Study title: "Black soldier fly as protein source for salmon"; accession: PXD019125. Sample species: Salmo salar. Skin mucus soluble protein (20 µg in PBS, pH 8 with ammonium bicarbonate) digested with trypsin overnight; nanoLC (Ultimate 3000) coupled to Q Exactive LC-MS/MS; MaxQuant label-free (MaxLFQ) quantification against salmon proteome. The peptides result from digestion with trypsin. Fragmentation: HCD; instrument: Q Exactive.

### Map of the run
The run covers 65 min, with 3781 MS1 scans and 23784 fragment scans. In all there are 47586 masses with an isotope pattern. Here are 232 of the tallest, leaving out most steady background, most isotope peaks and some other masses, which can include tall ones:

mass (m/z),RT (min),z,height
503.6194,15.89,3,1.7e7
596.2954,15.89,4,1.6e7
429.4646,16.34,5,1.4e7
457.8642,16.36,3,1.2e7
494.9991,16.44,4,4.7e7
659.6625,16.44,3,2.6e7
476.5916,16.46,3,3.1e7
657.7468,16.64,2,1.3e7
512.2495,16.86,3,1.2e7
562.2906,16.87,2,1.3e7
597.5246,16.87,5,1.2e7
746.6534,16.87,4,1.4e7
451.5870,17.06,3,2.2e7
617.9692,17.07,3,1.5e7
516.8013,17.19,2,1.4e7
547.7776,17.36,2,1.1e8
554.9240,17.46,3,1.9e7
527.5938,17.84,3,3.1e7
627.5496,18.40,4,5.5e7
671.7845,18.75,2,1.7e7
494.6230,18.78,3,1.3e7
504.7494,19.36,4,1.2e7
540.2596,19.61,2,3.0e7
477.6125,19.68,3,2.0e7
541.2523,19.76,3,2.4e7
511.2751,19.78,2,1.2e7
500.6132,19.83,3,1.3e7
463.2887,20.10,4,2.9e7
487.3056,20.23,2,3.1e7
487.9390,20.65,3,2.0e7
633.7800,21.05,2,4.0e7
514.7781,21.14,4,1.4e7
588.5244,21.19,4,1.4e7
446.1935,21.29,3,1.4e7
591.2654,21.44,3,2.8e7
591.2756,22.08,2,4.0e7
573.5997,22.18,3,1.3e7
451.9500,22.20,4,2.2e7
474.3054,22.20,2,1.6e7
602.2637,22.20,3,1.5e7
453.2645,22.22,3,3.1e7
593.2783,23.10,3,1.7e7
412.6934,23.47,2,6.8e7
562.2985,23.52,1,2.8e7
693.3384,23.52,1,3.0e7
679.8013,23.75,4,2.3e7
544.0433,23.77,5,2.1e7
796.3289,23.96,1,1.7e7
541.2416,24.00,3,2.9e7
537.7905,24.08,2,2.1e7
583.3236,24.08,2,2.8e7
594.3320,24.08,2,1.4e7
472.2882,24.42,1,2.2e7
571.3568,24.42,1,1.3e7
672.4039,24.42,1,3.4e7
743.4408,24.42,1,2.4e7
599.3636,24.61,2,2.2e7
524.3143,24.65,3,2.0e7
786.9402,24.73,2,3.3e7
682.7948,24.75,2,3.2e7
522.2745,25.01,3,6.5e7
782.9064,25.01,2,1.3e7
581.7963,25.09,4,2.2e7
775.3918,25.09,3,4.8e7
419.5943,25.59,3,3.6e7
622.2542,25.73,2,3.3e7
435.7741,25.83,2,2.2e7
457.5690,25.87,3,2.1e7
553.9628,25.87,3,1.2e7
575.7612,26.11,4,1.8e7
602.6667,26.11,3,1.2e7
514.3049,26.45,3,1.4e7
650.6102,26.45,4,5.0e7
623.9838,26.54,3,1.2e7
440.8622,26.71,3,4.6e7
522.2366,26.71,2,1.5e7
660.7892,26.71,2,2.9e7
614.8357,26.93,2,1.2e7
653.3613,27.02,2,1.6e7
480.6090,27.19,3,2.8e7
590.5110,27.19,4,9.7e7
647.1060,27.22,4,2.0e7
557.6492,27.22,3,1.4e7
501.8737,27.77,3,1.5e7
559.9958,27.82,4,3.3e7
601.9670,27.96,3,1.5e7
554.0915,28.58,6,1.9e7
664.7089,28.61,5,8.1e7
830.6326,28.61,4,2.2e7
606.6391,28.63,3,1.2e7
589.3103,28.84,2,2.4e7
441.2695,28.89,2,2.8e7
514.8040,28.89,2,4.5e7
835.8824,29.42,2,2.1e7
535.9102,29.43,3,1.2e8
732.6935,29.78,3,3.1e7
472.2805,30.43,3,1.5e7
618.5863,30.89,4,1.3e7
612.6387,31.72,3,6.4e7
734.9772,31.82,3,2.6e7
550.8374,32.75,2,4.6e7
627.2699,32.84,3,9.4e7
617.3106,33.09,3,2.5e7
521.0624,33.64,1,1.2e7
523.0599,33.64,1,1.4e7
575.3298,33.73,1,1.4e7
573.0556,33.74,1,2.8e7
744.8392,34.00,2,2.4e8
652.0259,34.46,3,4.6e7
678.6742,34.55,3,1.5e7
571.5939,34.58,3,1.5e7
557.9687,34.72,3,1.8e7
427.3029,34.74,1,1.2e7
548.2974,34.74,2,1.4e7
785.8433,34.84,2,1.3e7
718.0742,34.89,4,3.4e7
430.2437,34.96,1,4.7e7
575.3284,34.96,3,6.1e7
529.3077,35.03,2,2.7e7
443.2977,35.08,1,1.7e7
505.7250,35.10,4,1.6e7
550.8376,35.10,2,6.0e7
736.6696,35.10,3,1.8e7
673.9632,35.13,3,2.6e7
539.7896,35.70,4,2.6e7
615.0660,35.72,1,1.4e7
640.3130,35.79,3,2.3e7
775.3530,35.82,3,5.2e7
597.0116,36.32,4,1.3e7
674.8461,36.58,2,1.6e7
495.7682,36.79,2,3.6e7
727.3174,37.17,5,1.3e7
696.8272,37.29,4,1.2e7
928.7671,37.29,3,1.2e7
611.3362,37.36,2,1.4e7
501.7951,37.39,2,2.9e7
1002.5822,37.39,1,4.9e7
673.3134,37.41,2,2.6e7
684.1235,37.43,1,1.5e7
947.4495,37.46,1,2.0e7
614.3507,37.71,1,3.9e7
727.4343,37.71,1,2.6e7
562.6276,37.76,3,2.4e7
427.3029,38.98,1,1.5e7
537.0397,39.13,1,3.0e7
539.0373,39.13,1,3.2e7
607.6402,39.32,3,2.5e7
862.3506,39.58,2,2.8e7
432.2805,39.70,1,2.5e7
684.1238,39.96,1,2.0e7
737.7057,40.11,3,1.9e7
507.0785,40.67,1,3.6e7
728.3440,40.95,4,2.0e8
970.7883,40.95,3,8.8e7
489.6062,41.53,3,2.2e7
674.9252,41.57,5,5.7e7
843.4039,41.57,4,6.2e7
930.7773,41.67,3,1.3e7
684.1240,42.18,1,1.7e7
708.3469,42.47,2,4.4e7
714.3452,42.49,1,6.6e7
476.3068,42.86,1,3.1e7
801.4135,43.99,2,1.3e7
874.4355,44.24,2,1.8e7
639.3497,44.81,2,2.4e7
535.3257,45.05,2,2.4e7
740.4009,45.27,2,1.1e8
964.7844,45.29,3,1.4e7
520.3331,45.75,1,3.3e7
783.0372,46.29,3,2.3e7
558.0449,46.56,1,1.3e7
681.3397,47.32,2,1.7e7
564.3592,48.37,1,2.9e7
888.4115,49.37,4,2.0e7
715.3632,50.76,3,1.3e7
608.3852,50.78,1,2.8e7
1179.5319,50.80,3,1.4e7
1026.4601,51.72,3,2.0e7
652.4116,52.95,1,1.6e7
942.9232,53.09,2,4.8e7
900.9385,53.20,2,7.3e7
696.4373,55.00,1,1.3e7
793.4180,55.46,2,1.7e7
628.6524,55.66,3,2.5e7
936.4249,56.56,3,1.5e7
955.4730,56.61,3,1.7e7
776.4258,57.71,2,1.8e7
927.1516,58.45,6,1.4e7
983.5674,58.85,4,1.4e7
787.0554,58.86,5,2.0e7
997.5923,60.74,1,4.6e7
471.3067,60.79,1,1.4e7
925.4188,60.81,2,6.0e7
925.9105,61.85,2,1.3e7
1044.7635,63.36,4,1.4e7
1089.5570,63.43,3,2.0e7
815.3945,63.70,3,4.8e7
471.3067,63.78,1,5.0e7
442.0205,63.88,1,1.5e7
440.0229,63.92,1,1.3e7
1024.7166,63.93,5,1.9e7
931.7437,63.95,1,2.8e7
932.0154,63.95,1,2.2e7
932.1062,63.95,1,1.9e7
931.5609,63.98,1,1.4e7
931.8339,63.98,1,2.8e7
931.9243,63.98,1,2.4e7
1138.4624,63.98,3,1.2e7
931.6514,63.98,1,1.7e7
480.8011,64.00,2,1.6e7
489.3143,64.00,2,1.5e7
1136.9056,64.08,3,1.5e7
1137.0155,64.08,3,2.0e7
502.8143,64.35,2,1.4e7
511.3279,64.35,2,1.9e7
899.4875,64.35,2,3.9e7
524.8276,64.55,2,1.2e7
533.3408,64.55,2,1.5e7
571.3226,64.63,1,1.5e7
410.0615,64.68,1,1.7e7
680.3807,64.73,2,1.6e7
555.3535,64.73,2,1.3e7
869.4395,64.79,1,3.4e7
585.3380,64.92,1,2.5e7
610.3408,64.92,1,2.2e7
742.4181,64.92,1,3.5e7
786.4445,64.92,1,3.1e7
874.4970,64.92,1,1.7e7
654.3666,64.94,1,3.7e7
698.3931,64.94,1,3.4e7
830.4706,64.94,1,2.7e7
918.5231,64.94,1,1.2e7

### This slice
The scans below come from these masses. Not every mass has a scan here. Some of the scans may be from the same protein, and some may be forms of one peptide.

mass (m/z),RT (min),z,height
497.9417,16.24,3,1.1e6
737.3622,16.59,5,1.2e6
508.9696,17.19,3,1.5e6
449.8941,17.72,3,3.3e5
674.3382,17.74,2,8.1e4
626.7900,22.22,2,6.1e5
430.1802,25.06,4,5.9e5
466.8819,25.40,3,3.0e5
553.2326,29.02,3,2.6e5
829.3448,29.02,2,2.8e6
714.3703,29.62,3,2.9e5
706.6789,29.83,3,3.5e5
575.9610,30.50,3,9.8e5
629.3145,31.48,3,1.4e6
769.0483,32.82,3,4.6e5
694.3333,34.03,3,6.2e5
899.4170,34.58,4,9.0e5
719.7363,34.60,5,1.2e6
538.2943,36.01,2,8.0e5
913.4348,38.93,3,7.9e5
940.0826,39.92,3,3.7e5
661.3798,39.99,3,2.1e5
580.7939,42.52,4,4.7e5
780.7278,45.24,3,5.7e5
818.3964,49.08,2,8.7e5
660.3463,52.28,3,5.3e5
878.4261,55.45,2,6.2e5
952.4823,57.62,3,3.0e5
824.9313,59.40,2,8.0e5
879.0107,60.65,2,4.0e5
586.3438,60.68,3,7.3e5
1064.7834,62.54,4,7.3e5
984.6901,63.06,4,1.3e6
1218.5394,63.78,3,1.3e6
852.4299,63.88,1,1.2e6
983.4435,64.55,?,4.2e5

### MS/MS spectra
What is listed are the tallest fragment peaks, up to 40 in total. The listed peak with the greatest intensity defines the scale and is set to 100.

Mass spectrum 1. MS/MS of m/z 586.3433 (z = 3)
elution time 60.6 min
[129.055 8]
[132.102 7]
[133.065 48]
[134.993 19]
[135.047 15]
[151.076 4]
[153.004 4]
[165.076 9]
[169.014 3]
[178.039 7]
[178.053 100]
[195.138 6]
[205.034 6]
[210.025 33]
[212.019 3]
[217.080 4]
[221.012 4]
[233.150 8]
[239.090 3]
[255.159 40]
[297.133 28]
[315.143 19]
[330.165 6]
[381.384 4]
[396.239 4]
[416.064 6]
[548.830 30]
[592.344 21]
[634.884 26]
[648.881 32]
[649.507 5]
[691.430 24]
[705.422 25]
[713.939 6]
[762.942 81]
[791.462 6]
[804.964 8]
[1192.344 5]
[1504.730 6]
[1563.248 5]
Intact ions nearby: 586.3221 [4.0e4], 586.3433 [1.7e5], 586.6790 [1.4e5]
Matched peaks: y1 = 132.102, y2 = 233.150, b9^2 = 548.830, b10^2 = 592.344, b11^2 = 648.881, b12^2 = 705.422, b13^2 = 762.942, y3-18 = 330.165
Top hit: RLELVTRIDSLLDTL
Reliability: probable

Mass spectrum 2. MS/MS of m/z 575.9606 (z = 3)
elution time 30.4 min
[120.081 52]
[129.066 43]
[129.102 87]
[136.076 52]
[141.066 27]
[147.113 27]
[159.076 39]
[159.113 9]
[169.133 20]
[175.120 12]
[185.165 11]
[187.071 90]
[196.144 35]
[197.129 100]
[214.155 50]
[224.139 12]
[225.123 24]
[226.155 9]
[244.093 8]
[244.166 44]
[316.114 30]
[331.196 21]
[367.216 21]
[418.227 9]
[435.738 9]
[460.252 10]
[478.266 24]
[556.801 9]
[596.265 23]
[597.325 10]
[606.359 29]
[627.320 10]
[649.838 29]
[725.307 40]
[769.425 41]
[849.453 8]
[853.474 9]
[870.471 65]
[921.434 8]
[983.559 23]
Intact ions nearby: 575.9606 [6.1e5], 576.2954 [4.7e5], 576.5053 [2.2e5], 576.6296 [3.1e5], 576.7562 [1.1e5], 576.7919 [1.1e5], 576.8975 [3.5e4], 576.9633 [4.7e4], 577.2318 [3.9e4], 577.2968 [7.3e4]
Matched peaks: y1 = 147.113, y2 = 244.166, y3 = 331.196, y4 = 478.266, y5 = 606.359, y6 = 769.425, y7 = 870.471, y7^2 = 435.738, y8 = 983.559, y9^2 = 556.801, y11^2 = 649.838, y1-18 = 129.102, y2-18 = 226.155, y4-18 = 460.252, b2-18 = 224.139, b2-17 = 225.123, b6-18 = 596.265, b7-18 = 725.307, a2 = 214.155, int. GE-28 = 159.076, int. GE = 187.071, int. GEG = 244.093, int. EGE = 316.114, imm F = 120.081, imm Y = 136.076
Top hit: QIGEGEEITYKFSPK
Reliability: secure

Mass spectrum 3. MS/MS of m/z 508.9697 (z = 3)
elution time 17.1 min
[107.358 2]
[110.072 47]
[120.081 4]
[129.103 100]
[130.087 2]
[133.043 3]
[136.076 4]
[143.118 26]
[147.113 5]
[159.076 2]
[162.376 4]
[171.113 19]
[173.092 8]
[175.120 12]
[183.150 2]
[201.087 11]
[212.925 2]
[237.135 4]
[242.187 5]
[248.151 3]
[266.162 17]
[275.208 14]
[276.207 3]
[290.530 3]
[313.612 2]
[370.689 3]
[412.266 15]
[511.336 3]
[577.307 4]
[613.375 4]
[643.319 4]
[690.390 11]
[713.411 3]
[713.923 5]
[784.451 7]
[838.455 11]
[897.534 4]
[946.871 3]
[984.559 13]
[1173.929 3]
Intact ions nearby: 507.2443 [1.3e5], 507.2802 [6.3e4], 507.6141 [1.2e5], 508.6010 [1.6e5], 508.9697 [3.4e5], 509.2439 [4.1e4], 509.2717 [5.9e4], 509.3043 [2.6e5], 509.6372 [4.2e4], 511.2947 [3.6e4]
Matched peaks: y1 = 147.113, y2 = 275.208, y3 = 412.266, y4 = 511.336, y6 = 784.451, y7 = 897.534, y8 = 984.559, y10^2 = 613.375, y12^2 = 713.411, b2 = 171.113, y1-18 = 129.103, y1-17 = 130.087, a2 = 143.118, int. AE-28 = 173.092, int. AE = 201.087, int. VH = 237.135, int. LK = 242.187, int. HK = 266.162, imm H = 110.072, imm C(cam) = 133.043
Top hit: VAELKSLC[Carbamidomethyl]IVHKK
Reliability: secure

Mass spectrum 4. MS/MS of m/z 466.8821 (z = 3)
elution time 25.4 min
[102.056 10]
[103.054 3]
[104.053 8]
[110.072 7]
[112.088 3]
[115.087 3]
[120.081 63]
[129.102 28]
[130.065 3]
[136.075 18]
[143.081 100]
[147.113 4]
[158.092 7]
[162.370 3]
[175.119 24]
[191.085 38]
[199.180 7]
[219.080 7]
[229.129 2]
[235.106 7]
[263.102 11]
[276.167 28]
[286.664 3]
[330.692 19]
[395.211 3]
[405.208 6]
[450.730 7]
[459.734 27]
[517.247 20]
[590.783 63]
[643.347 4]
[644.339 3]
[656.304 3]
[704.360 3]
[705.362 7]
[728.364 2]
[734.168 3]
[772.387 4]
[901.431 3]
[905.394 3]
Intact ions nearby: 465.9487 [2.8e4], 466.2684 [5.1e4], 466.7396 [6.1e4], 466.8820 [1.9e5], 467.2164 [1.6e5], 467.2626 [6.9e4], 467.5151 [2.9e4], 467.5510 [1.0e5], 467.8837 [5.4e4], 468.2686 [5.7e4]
Matched peaks: y1 = 175.119, y2 = 276.167, y3 = 405.208, y5^2 = 330.692, y6^2 = 395.211, y7^2 = 459.734, y8^2 = 517.247, y9^2 = 590.783, y10^2 = 656.304, b2 = 219.080, y1-17 = 158.092, y5-17 = 643.347, y6-17 = 772.387, y7-17 = 901.431, y7-18^2 = 450.730, a2 = 191.085, int. FD-28 = 235.106, int. FD = 263.102, imm E = 102.056, imm M = 104.053, imm R-17 = 112.088, imm F = 120.081
Top hit: SMFDEEVRETR
Reliability: secure

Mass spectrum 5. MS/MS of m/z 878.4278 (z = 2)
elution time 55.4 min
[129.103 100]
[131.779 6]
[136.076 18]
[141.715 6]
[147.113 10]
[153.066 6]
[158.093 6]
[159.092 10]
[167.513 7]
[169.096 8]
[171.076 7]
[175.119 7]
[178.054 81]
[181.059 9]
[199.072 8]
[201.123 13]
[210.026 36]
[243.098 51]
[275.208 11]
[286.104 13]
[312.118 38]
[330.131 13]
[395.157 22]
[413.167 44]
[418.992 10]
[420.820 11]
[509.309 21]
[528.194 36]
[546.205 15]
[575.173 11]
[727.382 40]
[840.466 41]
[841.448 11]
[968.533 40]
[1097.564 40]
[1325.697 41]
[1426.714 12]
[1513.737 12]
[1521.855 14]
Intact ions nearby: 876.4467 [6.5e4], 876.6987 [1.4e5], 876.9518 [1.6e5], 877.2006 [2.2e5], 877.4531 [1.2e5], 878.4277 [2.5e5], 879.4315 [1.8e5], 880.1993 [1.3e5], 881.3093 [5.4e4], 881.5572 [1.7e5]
Matched peaks: y1 = 147.113, y2 = 275.208, y4 = 509.309, y6 = 727.382, y7 = 840.466, y8 = 968.533, y9 = 1097.564, b2 = 243.098, b3 = 330.131, b5 = 546.205, y1-18 = 129.103, b3-18 = 312.118, b4-18 = 413.167, b5-18 = 528.194
Top hit: [Acetyl]-AESTDLEQLMSSFKK
Reliability: secure

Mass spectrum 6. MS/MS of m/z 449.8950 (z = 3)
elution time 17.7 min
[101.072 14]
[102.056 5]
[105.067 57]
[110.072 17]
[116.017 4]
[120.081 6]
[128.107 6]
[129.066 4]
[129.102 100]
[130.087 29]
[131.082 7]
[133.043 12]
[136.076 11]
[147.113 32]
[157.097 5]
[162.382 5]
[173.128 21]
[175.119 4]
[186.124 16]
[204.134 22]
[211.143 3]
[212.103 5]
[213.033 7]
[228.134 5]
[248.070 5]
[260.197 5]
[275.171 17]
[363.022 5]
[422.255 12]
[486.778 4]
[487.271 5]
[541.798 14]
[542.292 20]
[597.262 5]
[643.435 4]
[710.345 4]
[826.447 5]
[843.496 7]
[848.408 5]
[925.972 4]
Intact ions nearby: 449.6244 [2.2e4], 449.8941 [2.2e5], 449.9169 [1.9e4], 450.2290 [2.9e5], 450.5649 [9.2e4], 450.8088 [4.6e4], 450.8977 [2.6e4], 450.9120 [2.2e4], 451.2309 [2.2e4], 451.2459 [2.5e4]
Matched peaks: y1 = 147.113, y2 = 204.134, y3 = 275.171, y8 = 843.496, y8^2 = 422.255, y9^2 = 486.778, b2 = 248.070, y1-18 = 129.102, y1-17 = 130.087, y2-18 = 186.124, y10-18^2 = 541.798, y10-17^2 = 542.292, int. VAG = 228.134, imm Q = 101.072, imm E = 102.056, imm C(cam) = 133.043
Top hit: SC[Carbamidomethyl]QEAERLVAGK
Reliability: secure

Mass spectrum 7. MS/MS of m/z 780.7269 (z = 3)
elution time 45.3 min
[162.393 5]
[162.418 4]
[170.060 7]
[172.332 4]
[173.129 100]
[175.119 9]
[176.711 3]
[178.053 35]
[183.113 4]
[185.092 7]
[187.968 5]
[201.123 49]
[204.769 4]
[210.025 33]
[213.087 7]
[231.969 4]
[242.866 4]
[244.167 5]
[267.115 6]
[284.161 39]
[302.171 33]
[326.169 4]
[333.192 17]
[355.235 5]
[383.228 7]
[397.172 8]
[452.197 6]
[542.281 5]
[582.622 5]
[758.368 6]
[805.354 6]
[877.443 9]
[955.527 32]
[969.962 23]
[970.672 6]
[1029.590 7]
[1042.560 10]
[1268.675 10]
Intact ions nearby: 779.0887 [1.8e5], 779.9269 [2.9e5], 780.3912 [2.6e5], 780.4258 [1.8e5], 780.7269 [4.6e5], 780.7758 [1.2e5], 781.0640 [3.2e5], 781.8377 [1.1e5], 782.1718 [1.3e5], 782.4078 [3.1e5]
Matched peaks: y2 = 333.192, y8 = 955.527, y9 = 1042.560, y18^2 = 969.962, b2 = 201.123, b3 = 302.171, b2-18 = 183.113, b3-18 = 284.161, b4-18 = 383.228, a2 = 173.129, int. SP = 185.092, int. PPSD = 397.172
Top hit: TVTVWGSDAGVSHSPPSDLLWK via the M+1 peak
Reliability: probable

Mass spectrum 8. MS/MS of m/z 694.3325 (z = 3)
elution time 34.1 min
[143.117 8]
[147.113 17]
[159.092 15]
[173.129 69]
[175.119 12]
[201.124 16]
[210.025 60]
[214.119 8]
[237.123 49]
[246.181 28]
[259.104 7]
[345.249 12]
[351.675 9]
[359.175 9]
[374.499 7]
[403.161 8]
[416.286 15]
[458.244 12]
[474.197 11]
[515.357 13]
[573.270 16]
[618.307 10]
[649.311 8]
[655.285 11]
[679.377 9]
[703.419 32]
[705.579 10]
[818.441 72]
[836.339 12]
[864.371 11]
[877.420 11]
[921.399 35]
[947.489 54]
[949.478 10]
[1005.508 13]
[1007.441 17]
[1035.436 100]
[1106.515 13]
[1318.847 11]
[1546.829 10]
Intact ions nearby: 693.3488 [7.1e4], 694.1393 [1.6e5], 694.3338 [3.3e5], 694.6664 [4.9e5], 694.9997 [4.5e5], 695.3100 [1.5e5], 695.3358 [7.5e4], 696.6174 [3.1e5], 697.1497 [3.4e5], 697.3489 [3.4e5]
Matched peaks: y1 = 147.113, y2 = 246.181, y3 = 345.249, y3^2 = 173.129, y4 = 416.286, y5 = 515.357, y7 = 703.419, y8 = 818.441, y9 = 947.489, b2 = 201.124, b7 = 864.371, b8 = 921.399, b9 = 1035.436, a9 = 1007.441, int. NV = 214.119, int. SGN = 259.104, int. GMVA = 359.175
Top hit: SIC[Carbamidomethyl]REMSGNVEDGMVAVVK
Reliability: secure

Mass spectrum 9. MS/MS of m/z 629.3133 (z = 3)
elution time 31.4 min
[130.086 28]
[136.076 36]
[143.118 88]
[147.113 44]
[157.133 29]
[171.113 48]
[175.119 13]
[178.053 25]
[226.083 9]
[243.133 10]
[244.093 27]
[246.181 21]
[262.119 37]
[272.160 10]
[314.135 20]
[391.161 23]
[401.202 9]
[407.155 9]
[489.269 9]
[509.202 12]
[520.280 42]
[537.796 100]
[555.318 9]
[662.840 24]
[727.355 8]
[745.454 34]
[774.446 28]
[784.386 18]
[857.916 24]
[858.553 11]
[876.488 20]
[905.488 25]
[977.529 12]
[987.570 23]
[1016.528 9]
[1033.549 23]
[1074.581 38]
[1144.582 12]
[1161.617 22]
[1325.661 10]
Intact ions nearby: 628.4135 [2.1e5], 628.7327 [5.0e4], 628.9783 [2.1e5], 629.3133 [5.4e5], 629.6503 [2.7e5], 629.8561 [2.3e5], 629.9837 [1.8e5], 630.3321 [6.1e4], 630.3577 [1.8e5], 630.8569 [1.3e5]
Matched peaks: y1 = 147.113, y2 = 246.181, y7 = 774.446, y8 = 905.488, y9 = 1033.549, y10 = 1161.617, y11^2 = 662.840, y12^2 = 727.355, y13^2 = 784.386, y14^2 = 857.916, b2 = 171.113, y1-17 = 130.086, y9-17 = 1016.528, y10-17 = 1144.582, a2 = 143.118, int. NE-18 = 226.083, int. NE = 244.093, int. FN = 262.119, int. FNE = 391.161, int. NEY = 407.155, imm Y = 136.076
Top hit: AVFNEYQQMSGRDIVK via the M+1 peak
Reliability: secure

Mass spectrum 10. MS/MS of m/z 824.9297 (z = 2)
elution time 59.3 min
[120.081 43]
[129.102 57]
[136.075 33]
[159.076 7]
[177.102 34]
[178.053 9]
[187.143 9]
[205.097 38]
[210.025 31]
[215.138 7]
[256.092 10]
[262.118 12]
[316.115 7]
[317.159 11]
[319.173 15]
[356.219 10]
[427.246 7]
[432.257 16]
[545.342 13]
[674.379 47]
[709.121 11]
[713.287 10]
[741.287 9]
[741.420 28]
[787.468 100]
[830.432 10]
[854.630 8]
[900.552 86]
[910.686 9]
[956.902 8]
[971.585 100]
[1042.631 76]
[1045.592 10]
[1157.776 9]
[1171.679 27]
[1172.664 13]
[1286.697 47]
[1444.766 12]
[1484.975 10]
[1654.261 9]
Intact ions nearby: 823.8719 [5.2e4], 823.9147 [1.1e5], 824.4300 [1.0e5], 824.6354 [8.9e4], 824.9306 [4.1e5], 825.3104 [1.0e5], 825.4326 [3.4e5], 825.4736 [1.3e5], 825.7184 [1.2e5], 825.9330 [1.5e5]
Matched peaks: y3 = 319.173, y4 = 432.257, y5 = 545.342, y6 = 674.379, y7 = 787.468, y8 = 900.552, y9 = 971.585, y10 = 1042.631, y11 = 1171.679, y12 = 1286.697, y14 = 1444.766, b2 = 205.097, b3 = 262.118, a2 = 177.102, int. GT = 159.076, int. DEA = 316.115, int. IIE = 356.219, imm F = 120.081
Top hit: GFGTDEAAIIEILGSR
Reliability: secure

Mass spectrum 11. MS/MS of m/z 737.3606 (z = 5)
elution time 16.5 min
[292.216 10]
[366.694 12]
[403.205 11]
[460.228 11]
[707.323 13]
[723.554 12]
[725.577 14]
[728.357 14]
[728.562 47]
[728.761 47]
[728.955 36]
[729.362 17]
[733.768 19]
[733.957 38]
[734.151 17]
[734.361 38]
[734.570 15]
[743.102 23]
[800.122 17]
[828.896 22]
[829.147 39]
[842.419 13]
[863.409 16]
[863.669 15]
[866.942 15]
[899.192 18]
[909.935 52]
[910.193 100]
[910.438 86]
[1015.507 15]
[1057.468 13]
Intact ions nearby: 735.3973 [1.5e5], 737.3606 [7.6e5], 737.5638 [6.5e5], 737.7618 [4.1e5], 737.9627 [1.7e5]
Matched peaks: none made
Top hit: unidentified

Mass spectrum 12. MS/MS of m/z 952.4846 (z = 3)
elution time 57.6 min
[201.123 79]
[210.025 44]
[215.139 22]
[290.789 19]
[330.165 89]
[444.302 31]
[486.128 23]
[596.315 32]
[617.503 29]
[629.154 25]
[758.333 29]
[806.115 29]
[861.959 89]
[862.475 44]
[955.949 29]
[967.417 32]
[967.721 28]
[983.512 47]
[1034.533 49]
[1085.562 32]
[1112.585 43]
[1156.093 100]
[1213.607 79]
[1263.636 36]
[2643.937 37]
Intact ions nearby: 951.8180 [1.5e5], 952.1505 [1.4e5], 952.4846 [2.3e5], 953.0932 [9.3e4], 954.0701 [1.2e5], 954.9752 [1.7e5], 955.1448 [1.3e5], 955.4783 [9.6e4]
Matched peaks: y3 = 444.302, y14^2 = 861.959, y17^2 = 1034.533, y19^2 = 1112.585, y20^2 = 1156.093, y21^2 = 1213.607, b2 = 201.123, b3 = 330.165
Top hit: TVEVDSGVTQ[Deamidated]DYTFQLAQALQDLRR via the M+1 peak
Reliability: favoured
Runners-up: TVEVDSGVTQDYTFQLAQALQ[Deamidated]DLRR via the M+1 peak (outside chance)

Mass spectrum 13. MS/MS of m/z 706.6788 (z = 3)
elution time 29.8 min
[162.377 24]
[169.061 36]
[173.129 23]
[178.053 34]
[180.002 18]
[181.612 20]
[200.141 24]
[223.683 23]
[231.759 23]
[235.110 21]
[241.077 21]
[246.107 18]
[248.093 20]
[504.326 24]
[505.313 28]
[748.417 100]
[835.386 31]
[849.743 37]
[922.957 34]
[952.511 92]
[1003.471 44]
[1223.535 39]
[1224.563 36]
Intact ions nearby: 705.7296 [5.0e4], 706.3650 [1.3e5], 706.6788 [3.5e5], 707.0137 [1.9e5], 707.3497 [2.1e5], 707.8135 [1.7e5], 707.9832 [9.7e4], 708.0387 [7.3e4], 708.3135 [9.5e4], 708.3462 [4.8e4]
Matched peaks: y7 = 748.417, y9 = 952.511, y17^2 = 922.957, b10 = 1003.471, b12 = 1223.535, b2-18 = 169.061, a3 = 246.107
Top hit: [Acetyl]-SGSSFNRGPAYGFSAEVKSK
Reliability: probable

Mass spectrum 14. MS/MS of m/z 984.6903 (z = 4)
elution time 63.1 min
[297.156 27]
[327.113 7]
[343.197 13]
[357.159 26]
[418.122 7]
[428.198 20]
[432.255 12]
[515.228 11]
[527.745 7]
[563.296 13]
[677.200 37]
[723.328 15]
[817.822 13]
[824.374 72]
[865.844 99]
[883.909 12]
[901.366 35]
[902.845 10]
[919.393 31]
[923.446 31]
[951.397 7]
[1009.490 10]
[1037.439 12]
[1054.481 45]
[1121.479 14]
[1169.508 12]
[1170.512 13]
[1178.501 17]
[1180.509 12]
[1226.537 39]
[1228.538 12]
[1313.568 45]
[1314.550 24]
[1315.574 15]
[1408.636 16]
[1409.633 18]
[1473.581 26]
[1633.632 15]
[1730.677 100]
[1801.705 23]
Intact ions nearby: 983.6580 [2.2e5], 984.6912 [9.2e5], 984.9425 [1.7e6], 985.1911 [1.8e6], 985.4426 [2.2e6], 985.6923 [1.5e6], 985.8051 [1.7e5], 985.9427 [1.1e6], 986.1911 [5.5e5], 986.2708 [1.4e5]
Matched peaks: y3 = 432.255, y4 = 563.296, y5 = 723.328, y6 = 824.374, y7 = 923.446, y8 = 1054.481, y8^2 = 527.745, y9 = 1169.508, y10 = 1226.537, y11 = 1313.568, y12 = 1473.581, y13 = 1633.632, y14 = 1730.677, y14^2 = 865.844, y15 = 1801.705, y15^2 = 901.366, b3 = 357.159, b4 = 428.198, b5 = 515.228, b8 = 919.393, b10 = 1121.479, b11 = 1178.501, b19-18^2 = 1009.490, int. PQA = 297.156, int. VDK = 343.197, int. PC[Carbamidomethyl]C[Carbamidomethyl] = 418.122, int. PC[Carbamidomethyl]C[Carbamidomethyl]SGD = 677.200, y9 iso1 = 1170.512
Top hit: MPQASFQEMAGMVDKIVATVAPC[Carbamidomethyl]C[Carbamidomethyl]SGDMVTC[Carbamidomethyl]MKER
Reliability: secure

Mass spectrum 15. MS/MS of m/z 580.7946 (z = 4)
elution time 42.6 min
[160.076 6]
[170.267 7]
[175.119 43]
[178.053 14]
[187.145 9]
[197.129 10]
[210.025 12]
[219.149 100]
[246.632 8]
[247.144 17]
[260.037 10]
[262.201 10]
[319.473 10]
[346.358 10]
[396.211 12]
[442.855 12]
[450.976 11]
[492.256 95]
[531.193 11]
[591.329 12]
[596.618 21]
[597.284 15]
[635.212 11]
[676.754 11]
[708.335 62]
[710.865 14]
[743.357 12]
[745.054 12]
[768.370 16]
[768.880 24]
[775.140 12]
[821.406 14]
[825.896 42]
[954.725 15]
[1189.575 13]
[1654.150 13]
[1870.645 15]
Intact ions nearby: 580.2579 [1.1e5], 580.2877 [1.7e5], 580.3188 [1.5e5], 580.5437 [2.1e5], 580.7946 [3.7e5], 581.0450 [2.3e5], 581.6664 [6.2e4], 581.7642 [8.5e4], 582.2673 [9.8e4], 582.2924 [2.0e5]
Matched peaks: y1 = 175.119, y4 = 492.256, y4^2 = 246.632, y6 = 708.335, y7 = 821.406, y12^2 = 710.865, y14^2 = 825.896, y15^3 = 596.618, b2 = 247.144, a2 = 219.149
Top hit: FVLTAHDDGRWSLLSEPYGR via the M+1 peak
Reliability: probable

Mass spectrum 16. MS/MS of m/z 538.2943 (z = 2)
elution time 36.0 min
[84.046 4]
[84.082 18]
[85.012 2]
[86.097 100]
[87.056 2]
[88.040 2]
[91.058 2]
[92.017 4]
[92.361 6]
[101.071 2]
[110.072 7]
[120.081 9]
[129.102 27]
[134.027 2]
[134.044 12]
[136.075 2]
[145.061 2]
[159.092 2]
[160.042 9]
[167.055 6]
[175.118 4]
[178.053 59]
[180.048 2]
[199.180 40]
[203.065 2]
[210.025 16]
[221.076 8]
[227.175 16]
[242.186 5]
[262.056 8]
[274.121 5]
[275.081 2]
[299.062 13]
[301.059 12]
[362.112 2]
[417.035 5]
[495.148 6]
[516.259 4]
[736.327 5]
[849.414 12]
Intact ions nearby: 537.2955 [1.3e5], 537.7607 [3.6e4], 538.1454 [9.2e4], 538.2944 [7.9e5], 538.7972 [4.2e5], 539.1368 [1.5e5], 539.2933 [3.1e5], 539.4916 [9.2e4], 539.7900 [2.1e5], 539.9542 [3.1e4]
Matched peaks: y1 = 134.044, y2 = 221.076, y5 = 495.148, y7 = 736.327, y8 = 849.414, b2 = 227.175, y2-18 = 203.065, a2 = 199.180, int. GS = 145.061, int. LK = 242.186, int. LC[Carbamidomethyl] = 274.121, int. C[Carbamidomethyl]GG = 275.081, int. C[Carbamidomethyl]GGS = 362.112, imm K-17 = 84.082, imm L/I = 86.097, imm D = 88.040
Top hit: LLLKLC[Carbamidomethyl]GGSD
Reliability: secure

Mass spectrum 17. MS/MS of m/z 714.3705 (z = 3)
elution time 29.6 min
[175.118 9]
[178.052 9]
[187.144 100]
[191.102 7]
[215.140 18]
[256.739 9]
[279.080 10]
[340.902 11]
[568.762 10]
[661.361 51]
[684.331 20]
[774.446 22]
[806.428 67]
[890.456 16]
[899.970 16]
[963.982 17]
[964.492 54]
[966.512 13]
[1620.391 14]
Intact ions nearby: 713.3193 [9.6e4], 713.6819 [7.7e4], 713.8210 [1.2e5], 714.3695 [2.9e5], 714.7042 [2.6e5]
Matched peaks: y1 = 175.118, y6 = 661.361, y7 = 774.446, y14^2 = 806.428, y17^2 = 963.982, b2 = 215.140, b12^2 = 684.331, y16-18^2 = 890.456, a2 = 187.144
Top hit: TLEADHRTLTNDISSLQAR
Reliability: probable

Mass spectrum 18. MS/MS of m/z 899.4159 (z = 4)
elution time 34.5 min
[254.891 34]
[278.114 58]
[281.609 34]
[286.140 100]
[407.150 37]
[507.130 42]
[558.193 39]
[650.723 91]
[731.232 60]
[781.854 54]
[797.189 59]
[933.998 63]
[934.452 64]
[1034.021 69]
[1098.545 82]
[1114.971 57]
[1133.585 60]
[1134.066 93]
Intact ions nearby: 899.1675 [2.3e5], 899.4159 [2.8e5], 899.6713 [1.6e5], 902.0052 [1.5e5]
Matched peaks: y16^2 = 933.998, y18^2 = 1034.021, y19^2 = 1098.545, y20^2 = 1134.066, b3 = 278.114, b4 = 407.150, int. GEV = 286.140
Top hit: GYGEVLTTC[Carbamidomethyl]C[Carbamidomethyl]GEAEAQ[Deamidated]TC[Carbamidomethyl]FDTKKATFQHAIAK via the M+1 peak
Reliability: outside chance
Runners-up: GYGEVLTTC[Carbamidomethyl]C[Carbamidomethyl]GEAEAQTC[Carbamidomethyl]FDTKKATFQ[Deamidated]HAIAK via the M+1 peak (outside chance)

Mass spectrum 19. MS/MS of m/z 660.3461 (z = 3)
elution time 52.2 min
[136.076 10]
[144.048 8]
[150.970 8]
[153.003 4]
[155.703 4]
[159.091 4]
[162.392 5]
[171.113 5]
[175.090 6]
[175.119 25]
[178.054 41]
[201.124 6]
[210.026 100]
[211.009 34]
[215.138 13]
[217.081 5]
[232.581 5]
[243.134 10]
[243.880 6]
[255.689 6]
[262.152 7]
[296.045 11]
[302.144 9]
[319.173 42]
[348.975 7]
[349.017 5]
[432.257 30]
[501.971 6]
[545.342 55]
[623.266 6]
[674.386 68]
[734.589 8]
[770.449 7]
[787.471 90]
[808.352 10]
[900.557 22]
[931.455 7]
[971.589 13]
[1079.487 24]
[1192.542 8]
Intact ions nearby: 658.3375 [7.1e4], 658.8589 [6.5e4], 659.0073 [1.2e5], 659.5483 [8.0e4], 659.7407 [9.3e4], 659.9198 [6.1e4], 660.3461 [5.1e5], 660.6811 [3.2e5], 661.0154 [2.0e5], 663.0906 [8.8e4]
Relative to scan 10, this peptide measures about 330.17 Da heavier. Recurring here: scan 10's y3, y4, y5, y6, y7, y8 and y9.
Matched peaks: y1 = 175.119, y2 = 262.152, y3 = 319.173, y4 = 432.257, y5 = 545.342, y6 = 674.386, y7 = 787.471, y8 = 900.557, y9 = 971.589, b11 = 1079.487, y3-17 = 302.144, y7-17 = 770.449, a2 = 175.090, int. LG = 171.113, int. IE-28 = 215.138, int. TD = 217.081, int. IE = 243.134
Top hit: AMKGFGTDEAAIIEILGSR
Reliability: secure

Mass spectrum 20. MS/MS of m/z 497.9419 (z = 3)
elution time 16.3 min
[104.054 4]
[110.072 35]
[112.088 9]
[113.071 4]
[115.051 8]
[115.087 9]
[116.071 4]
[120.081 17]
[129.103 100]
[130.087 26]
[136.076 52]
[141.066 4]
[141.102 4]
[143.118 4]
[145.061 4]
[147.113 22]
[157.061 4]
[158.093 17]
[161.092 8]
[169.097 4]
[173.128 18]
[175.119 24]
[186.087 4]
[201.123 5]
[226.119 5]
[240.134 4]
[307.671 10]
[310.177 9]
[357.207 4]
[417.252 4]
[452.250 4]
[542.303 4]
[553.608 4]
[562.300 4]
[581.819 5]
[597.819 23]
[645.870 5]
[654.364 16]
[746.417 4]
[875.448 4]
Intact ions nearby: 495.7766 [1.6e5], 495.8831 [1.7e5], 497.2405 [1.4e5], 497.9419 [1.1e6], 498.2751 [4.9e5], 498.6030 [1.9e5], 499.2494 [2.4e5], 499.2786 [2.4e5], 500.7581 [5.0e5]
Matched peaks: y1 = 147.113, y2 = 310.177, y4 = 452.250, y10^2 = 581.819, y11^2 = 645.870, b5^2 = 307.671, b6^2 = 357.207, y1-18 = 129.103, y1-17 = 130.087, imm M = 104.054, imm R-17 = 112.088, imm Y = 136.076
Top hit: SNKQRVPMVAAYK
Reliability: secure

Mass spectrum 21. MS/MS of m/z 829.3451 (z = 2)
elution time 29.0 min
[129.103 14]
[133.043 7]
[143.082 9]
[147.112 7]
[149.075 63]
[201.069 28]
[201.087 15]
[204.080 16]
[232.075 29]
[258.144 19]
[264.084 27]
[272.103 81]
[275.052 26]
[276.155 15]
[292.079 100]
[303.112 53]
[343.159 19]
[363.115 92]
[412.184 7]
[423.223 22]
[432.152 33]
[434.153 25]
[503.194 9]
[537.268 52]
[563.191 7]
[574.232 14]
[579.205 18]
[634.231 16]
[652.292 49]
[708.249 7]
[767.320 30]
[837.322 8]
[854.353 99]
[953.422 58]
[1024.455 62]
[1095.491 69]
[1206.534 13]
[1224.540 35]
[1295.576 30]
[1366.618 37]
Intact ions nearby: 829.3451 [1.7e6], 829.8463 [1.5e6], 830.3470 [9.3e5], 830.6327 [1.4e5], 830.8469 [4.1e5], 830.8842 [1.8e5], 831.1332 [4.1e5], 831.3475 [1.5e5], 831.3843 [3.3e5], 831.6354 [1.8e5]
Matched peaks: y1 = 147.112, y2 = 276.155, y3 = 423.223, y4 = 537.268, y5 = 652.292, y6 = 767.320, y7 = 854.353, y8 = 953.422, y9 = 1024.455, y10 = 1095.491, y11 = 1224.540, y12 = 1295.576, y13 = 1366.618, b2 = 292.079, b3 = 363.115, b4 = 434.153, b5 = 563.191, b6 = 634.231, y1-18 = 129.103, y2-18 = 258.144, y7-17 = 837.322, y11-18 = 1206.534, a2 = 264.084, int. AA = 143.082, int. AE = 201.087, int. C[Carbamidomethyl]A-28 = 204.080, int. C[Carbamidomethyl]A = 232.075, int. C[Carbamidomethyl]AA = 303.112, int. AAEA = 343.159, int. C[Carbamidomethyl]AAE = 432.152, imm C(cam) = 133.043
Top hit: MC[Carbamidomethyl]AAEAAVSDDNFEK
Reliability: secure

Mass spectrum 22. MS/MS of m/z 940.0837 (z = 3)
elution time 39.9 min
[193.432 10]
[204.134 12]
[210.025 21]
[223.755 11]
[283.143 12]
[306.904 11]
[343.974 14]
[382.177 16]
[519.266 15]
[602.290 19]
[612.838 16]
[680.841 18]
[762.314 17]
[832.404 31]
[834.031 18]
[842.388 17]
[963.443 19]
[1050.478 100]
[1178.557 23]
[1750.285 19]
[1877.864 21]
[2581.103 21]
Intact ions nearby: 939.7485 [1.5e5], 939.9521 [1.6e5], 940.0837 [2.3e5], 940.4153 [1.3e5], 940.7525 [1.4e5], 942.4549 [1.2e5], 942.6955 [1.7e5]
Matched peaks: y4 = 602.290, y6 = 832.404, y7 = 963.443, y8 = 1050.478, y9 = 1178.557, y13^2 = 842.388, b7 = 762.314
Top hit: KMC[Carbamidomethyl]AAEAAVSDDNFEKSMMVYYTR via the M+1 peak
Reliability: probable

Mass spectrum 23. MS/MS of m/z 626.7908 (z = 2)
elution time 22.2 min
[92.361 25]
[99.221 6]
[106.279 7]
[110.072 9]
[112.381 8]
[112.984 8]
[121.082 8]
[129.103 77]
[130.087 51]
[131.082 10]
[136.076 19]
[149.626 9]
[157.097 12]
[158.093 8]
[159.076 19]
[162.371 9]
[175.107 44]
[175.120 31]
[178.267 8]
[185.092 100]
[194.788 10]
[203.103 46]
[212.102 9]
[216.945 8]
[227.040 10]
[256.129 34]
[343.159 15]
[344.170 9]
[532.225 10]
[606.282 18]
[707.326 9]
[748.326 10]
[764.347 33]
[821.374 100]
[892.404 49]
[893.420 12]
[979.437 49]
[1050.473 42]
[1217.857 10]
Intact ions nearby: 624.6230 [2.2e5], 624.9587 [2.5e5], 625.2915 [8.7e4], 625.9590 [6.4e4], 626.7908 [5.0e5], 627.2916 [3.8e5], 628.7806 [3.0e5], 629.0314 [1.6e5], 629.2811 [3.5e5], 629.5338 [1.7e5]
Matched peaks: y1 = 175.120, y5 = 606.282, y6 = 707.326, y7 = 764.347, y8 = 821.374, y9 = 892.404, y10 = 979.437, y11 = 1050.473, b2 = 203.103, y1-17 = 158.093, y2-17 = 344.170, b2-18 = 185.092, b3-18 = 256.129, b4-18 = 343.159, a2 = 175.107, int. AS-28 = 131.082, int. AS = 159.076
Top hit: TTASAGGTGGMWR
Reliability: secure

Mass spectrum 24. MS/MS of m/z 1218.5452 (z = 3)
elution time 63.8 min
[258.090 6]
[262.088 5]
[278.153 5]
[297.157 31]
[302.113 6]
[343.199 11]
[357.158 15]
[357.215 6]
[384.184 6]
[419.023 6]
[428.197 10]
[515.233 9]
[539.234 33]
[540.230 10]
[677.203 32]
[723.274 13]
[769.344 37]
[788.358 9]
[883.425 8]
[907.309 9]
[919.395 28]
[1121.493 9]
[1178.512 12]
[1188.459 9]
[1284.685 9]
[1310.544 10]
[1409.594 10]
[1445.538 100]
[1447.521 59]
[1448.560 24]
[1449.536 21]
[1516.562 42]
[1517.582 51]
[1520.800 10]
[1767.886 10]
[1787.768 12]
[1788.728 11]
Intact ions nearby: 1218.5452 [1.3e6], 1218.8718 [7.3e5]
Matched peaks: y2 = 278.153, y4 = 539.234, y6 = 769.344, y10 = 1188.459, y12 = 1445.538, y12^2 = 723.274, y13 = 1516.562, b3 = 357.158, b4 = 428.197, b5 = 515.233, b8 = 919.395, b10 = 1121.493, b11 = 1178.512, int. PC[Carbamidomethyl] = 258.090, int. TC[Carbamidomethyl] = 262.088, int. PQA = 297.157, int. VDK = 343.199, int. DKI = 357.215, int. PC[Carbamidomethyl]C[Carbamidomethyl]SGD = 677.203
Top hit: MPQASFQEMAGMVDKIVATVAPC[Carbamidomethyl]C[Carbamidomethyl]SGDMVTC[Carbamidomethyl]MK via the M+3 peak
Reliability: probable

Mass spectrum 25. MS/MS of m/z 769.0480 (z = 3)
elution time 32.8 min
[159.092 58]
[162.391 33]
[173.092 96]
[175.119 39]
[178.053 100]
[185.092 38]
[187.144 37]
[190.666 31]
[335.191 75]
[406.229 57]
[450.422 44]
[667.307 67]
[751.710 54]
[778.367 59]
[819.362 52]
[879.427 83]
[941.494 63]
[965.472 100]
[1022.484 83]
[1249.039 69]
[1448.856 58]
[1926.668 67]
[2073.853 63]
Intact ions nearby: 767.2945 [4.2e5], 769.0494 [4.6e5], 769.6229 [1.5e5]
Matched peaks: y3 = 335.191, y4 = 406.229, y6 = 667.307, y9 = 965.472, y10 = 1022.484, b2 = 173.092, b8 = 879.427, y3-18^2 = 159.092
Top hit: TAAGKYWTLTSTGGLQC[Carbamidomethyl]TASTK via the M+2 peak
Reliability: probable

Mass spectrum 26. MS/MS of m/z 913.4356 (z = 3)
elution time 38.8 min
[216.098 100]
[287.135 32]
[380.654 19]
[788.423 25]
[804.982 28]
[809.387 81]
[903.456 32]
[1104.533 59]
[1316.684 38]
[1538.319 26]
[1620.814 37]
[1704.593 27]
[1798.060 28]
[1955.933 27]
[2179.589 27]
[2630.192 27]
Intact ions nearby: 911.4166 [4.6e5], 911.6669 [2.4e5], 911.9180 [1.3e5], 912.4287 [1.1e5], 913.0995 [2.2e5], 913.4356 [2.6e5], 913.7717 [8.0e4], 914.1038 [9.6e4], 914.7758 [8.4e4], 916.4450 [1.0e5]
Matched peaks: y7 = 788.423, y8 = 903.456, y10 = 1104.533, y12 = 1316.684, b2 = 216.098, b3 = 287.135
Top hit: SQASWGTGDDITTTLVNSDGEEVAKR via the M+1 peak
Reliability: uncertain

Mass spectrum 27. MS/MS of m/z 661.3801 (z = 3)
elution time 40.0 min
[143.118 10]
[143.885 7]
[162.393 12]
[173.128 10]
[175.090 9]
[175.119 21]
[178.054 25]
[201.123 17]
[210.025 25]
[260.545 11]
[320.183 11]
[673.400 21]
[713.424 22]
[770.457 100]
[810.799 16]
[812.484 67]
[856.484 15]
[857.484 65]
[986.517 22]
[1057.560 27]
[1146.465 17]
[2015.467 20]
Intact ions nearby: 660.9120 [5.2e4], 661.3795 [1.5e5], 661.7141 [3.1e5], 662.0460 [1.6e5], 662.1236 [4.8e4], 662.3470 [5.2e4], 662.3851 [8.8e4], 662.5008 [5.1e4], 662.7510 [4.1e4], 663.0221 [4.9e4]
Matched peaks: y1 = 175.119, y6 = 673.400, y7 = 770.457, y8 = 857.484, y9 = 986.517, y10 = 1057.560, b7 = 713.424, b8 = 812.484, int. SL-28 = 173.128, int. SL = 201.123
Top hit: ALKEASLVIAESPSGLQLR
Reliability: probable

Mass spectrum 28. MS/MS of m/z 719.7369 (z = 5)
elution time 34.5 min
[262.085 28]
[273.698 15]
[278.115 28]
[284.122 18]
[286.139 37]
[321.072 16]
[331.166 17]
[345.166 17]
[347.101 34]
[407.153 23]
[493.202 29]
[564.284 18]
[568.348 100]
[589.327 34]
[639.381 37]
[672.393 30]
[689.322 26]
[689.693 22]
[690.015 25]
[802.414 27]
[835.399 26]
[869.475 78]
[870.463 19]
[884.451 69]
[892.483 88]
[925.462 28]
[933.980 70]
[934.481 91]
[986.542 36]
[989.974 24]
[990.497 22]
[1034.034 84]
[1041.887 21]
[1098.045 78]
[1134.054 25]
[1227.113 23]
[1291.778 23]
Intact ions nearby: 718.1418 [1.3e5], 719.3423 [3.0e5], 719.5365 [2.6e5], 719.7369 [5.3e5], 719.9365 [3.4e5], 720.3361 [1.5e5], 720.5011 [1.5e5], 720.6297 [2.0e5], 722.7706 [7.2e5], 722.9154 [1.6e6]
Matched peaks: y9 = 986.542, y12^2 = 672.393, y16^2 = 933.980, y19^2 = 1098.045, b3 = 278.115, b4 = 407.153, y16-17^2 = 925.462, int. GEV = 286.139, int. C[Carbamidomethyl]GE = 347.101, y16^2 iso1 = 934.481
Top hit: GYGEVLTTC[Carbamidomethyl]C[Carbamidomethyl]GEAEAQTC[Carbamidomethyl]FDTKKATFQHAIAK via the M+2 peak
Reliability: uncertain

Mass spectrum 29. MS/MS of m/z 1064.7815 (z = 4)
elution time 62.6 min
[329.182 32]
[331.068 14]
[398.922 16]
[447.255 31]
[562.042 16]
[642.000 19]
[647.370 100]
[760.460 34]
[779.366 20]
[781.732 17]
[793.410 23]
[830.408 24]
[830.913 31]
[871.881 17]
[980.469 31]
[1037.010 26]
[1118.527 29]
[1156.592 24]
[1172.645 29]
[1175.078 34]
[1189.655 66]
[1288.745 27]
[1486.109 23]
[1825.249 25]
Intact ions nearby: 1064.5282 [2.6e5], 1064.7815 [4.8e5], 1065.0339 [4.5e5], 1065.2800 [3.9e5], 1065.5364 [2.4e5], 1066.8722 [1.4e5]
Matched peaks: y5 = 447.255, y7 = 647.370, y8 = 760.460, y13 = 1288.745, b3 = 329.182, b14^2 = 830.408, b17^2 = 980.469, b18^2 = 1037.010, b20^2 = 1175.078, y12-17 = 1172.645, b14^2 iso1 = 830.913
Top hit: SIQMYGLKPHDIFEANDLFESGNMTQVQSTLLSLAGTAK via the M+1 peak
Reliability: uncertain

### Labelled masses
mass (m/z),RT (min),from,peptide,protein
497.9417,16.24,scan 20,SNKQRVPMVAAYK,Annexin (A0ABM3E4Q3)
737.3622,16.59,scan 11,no label,-
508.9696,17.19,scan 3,VAELKSLC[Carbamidomethyl]IVHKK,alb2
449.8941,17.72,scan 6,SC[Carbamidomethyl]QEAERLVAGK,RPN1
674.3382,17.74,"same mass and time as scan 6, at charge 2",SC[Carbamidomethyl]QEAERLVAGK,RPN1
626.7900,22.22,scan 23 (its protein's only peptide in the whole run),TTASAGGTGGMWR,SC61B (rests on one peptide)
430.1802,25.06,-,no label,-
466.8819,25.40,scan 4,SMFDEEVRETR,lmnb2
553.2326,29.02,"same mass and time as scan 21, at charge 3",MC[Carbamidomethyl]AAEAAVSDDNFEK,alb2
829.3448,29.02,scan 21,MC[Carbamidomethyl]AAEAAVSDDNFEK,alb2
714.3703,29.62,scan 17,TLEADHRTLTNDISSLQAR,RPN1
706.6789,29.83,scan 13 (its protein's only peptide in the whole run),[Acetyl]-SGSSFNRGPAYGFSAEVKSK,CNN2 (rests on one peptide)
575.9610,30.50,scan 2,QIGEGEEITYKFSPK,lmnb2
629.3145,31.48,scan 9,AVFNEYQQMSGRDIVK via the M+1 peak,Annexin (A0ABM3E4Q3)
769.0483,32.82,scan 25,TAAGKYWTLTSTGGLQC[Carbamidomethyl]TASTK via the M+2 peak,Fascin isoform X1 (A0ABM3EBK1)
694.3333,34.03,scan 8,SIC[Carbamidomethyl]REMSGNVEDGMVAVVK,Annexin (A0ABM3E4Q3)
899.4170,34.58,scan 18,GYGEVLTTC[Carbamidomethyl]C[Carbamidomethyl]GEAEAQ[Deamidated]TC[Carbamidomethyl]FDTKKATFQHAIAK via the M+1 peak (only a guess),"alb2, if the peptide is right"
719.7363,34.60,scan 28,GYGEVLTTC[Carbamidomethyl]C[Carbamidomethyl]GEAEAQTC[Carbamidomethyl]FDTKKATFQHAIAK via the M+2 peak (uncertain),"alb2, if the peptide is right"
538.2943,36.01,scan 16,LLLKLC[Carbamidomethyl]GGSD,Annexin (A0ABM3E4Q3)
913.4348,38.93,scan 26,SQASWGTGDDITTTLVNSDGEEVAKR via the M+1 peak (uncertain),"lmnb2, if the peptide is right"
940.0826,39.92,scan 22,KMC[Carbamidomethyl]AAEAAVSDDNFEKSMMVYYTR via the M+1 peak,alb2
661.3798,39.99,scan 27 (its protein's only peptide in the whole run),ALKEASLVIAESPSGLQLR,Stomatin isoform X1 (A0A1S3LC39) (rests on one peptide)
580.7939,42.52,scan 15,FVLTAHDDGRWSLLSEPYGR via the M+1 peak,Fascin isoform X1 (A0ABM3EBK1)
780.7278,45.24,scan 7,TVTVWGSDAGVSHSPPSDLLWK via the M+1 peak,lmnb2
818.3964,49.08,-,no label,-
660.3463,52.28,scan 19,AMKGFGTDEAAIIEILGSR,Annexin (A0ABM3E4Q3)
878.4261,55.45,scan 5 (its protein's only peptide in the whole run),[Acetyl]-AESTDLEQLMSSFKK,TPPP3 (rests on one peptide)
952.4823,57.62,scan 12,TVEVDSGVTQ[Deamidated]DYTFQLAQALQDLRR via the M+1 peak (uncertain),"lmnb2, if the peptide is right"
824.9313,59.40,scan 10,GFGTDEAAIIEILGSR,Annexin (A0ABM3E4Q3)
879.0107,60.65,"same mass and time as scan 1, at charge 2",RLELVTRIDSLLDTL,RPN1
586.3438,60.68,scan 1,RLELVTRIDSLLDTL,RPN1
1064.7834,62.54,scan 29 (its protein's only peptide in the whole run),SIQMYGLKPHDIFEANDLFESGNMTQVQSTLLSLAGTAK via the M+1 peak (uncertain),"CNN2, if the peptide is right (rests on one peptide)"
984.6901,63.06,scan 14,MPQASFQEMAGMVDKIVATVAPC[Carbamidomethyl]C[Carbamidomethyl]SGDMVTC[Carbamidomethyl]MKER,alb2
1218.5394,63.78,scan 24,MPQASFQEMAGMVDKIVATVAPC[Carbamidomethyl]C[Carbamidomethyl]SGDMVTC[Carbamidomethyl]MK via the M+3 peak,alb2
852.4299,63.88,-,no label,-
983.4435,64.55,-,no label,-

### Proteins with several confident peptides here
- Scans 1, 6 and 17: 3 peptides of Dolichyl-diphosphooligosaccharide--protein glycosyltransferase subunit 1 (RPN1, C0HAM9). These scans cover residues 513-531, 560-571 and 588-602 of its 602 residues.
- Scans 2, 4 and 7: 3 peptides of Lamin-B2 (lmnb2, A0A1S3KKC7). These scans cover residues 204-214, 469-483 and 491-512 of its 574 residues. Scans 12 and 26 may belong here too.
- Scans 3, 14, 21, 22 and 24: 5 peptides of Albumin 2 (alb2, Q03156). These scans cover residues 211-223, 241-275 and 412-435 of its 608 residues. Scans 18 and 28 may belong here too.
- Scans 8, 9, 10, 16, 19 and 20: 6 peptides of Annexin (LOC106589908, A0ABM3E4Q3). These scans cover residues 237-268, 418-452 and 521-530 of its 530 residues.
- Scans 15 and 25: 2 peptides of Fascin isoform X1 (LOC106595370, A0ABM3EBK1). These scans cover residues 101-120 and 322-343 of its 519 residues.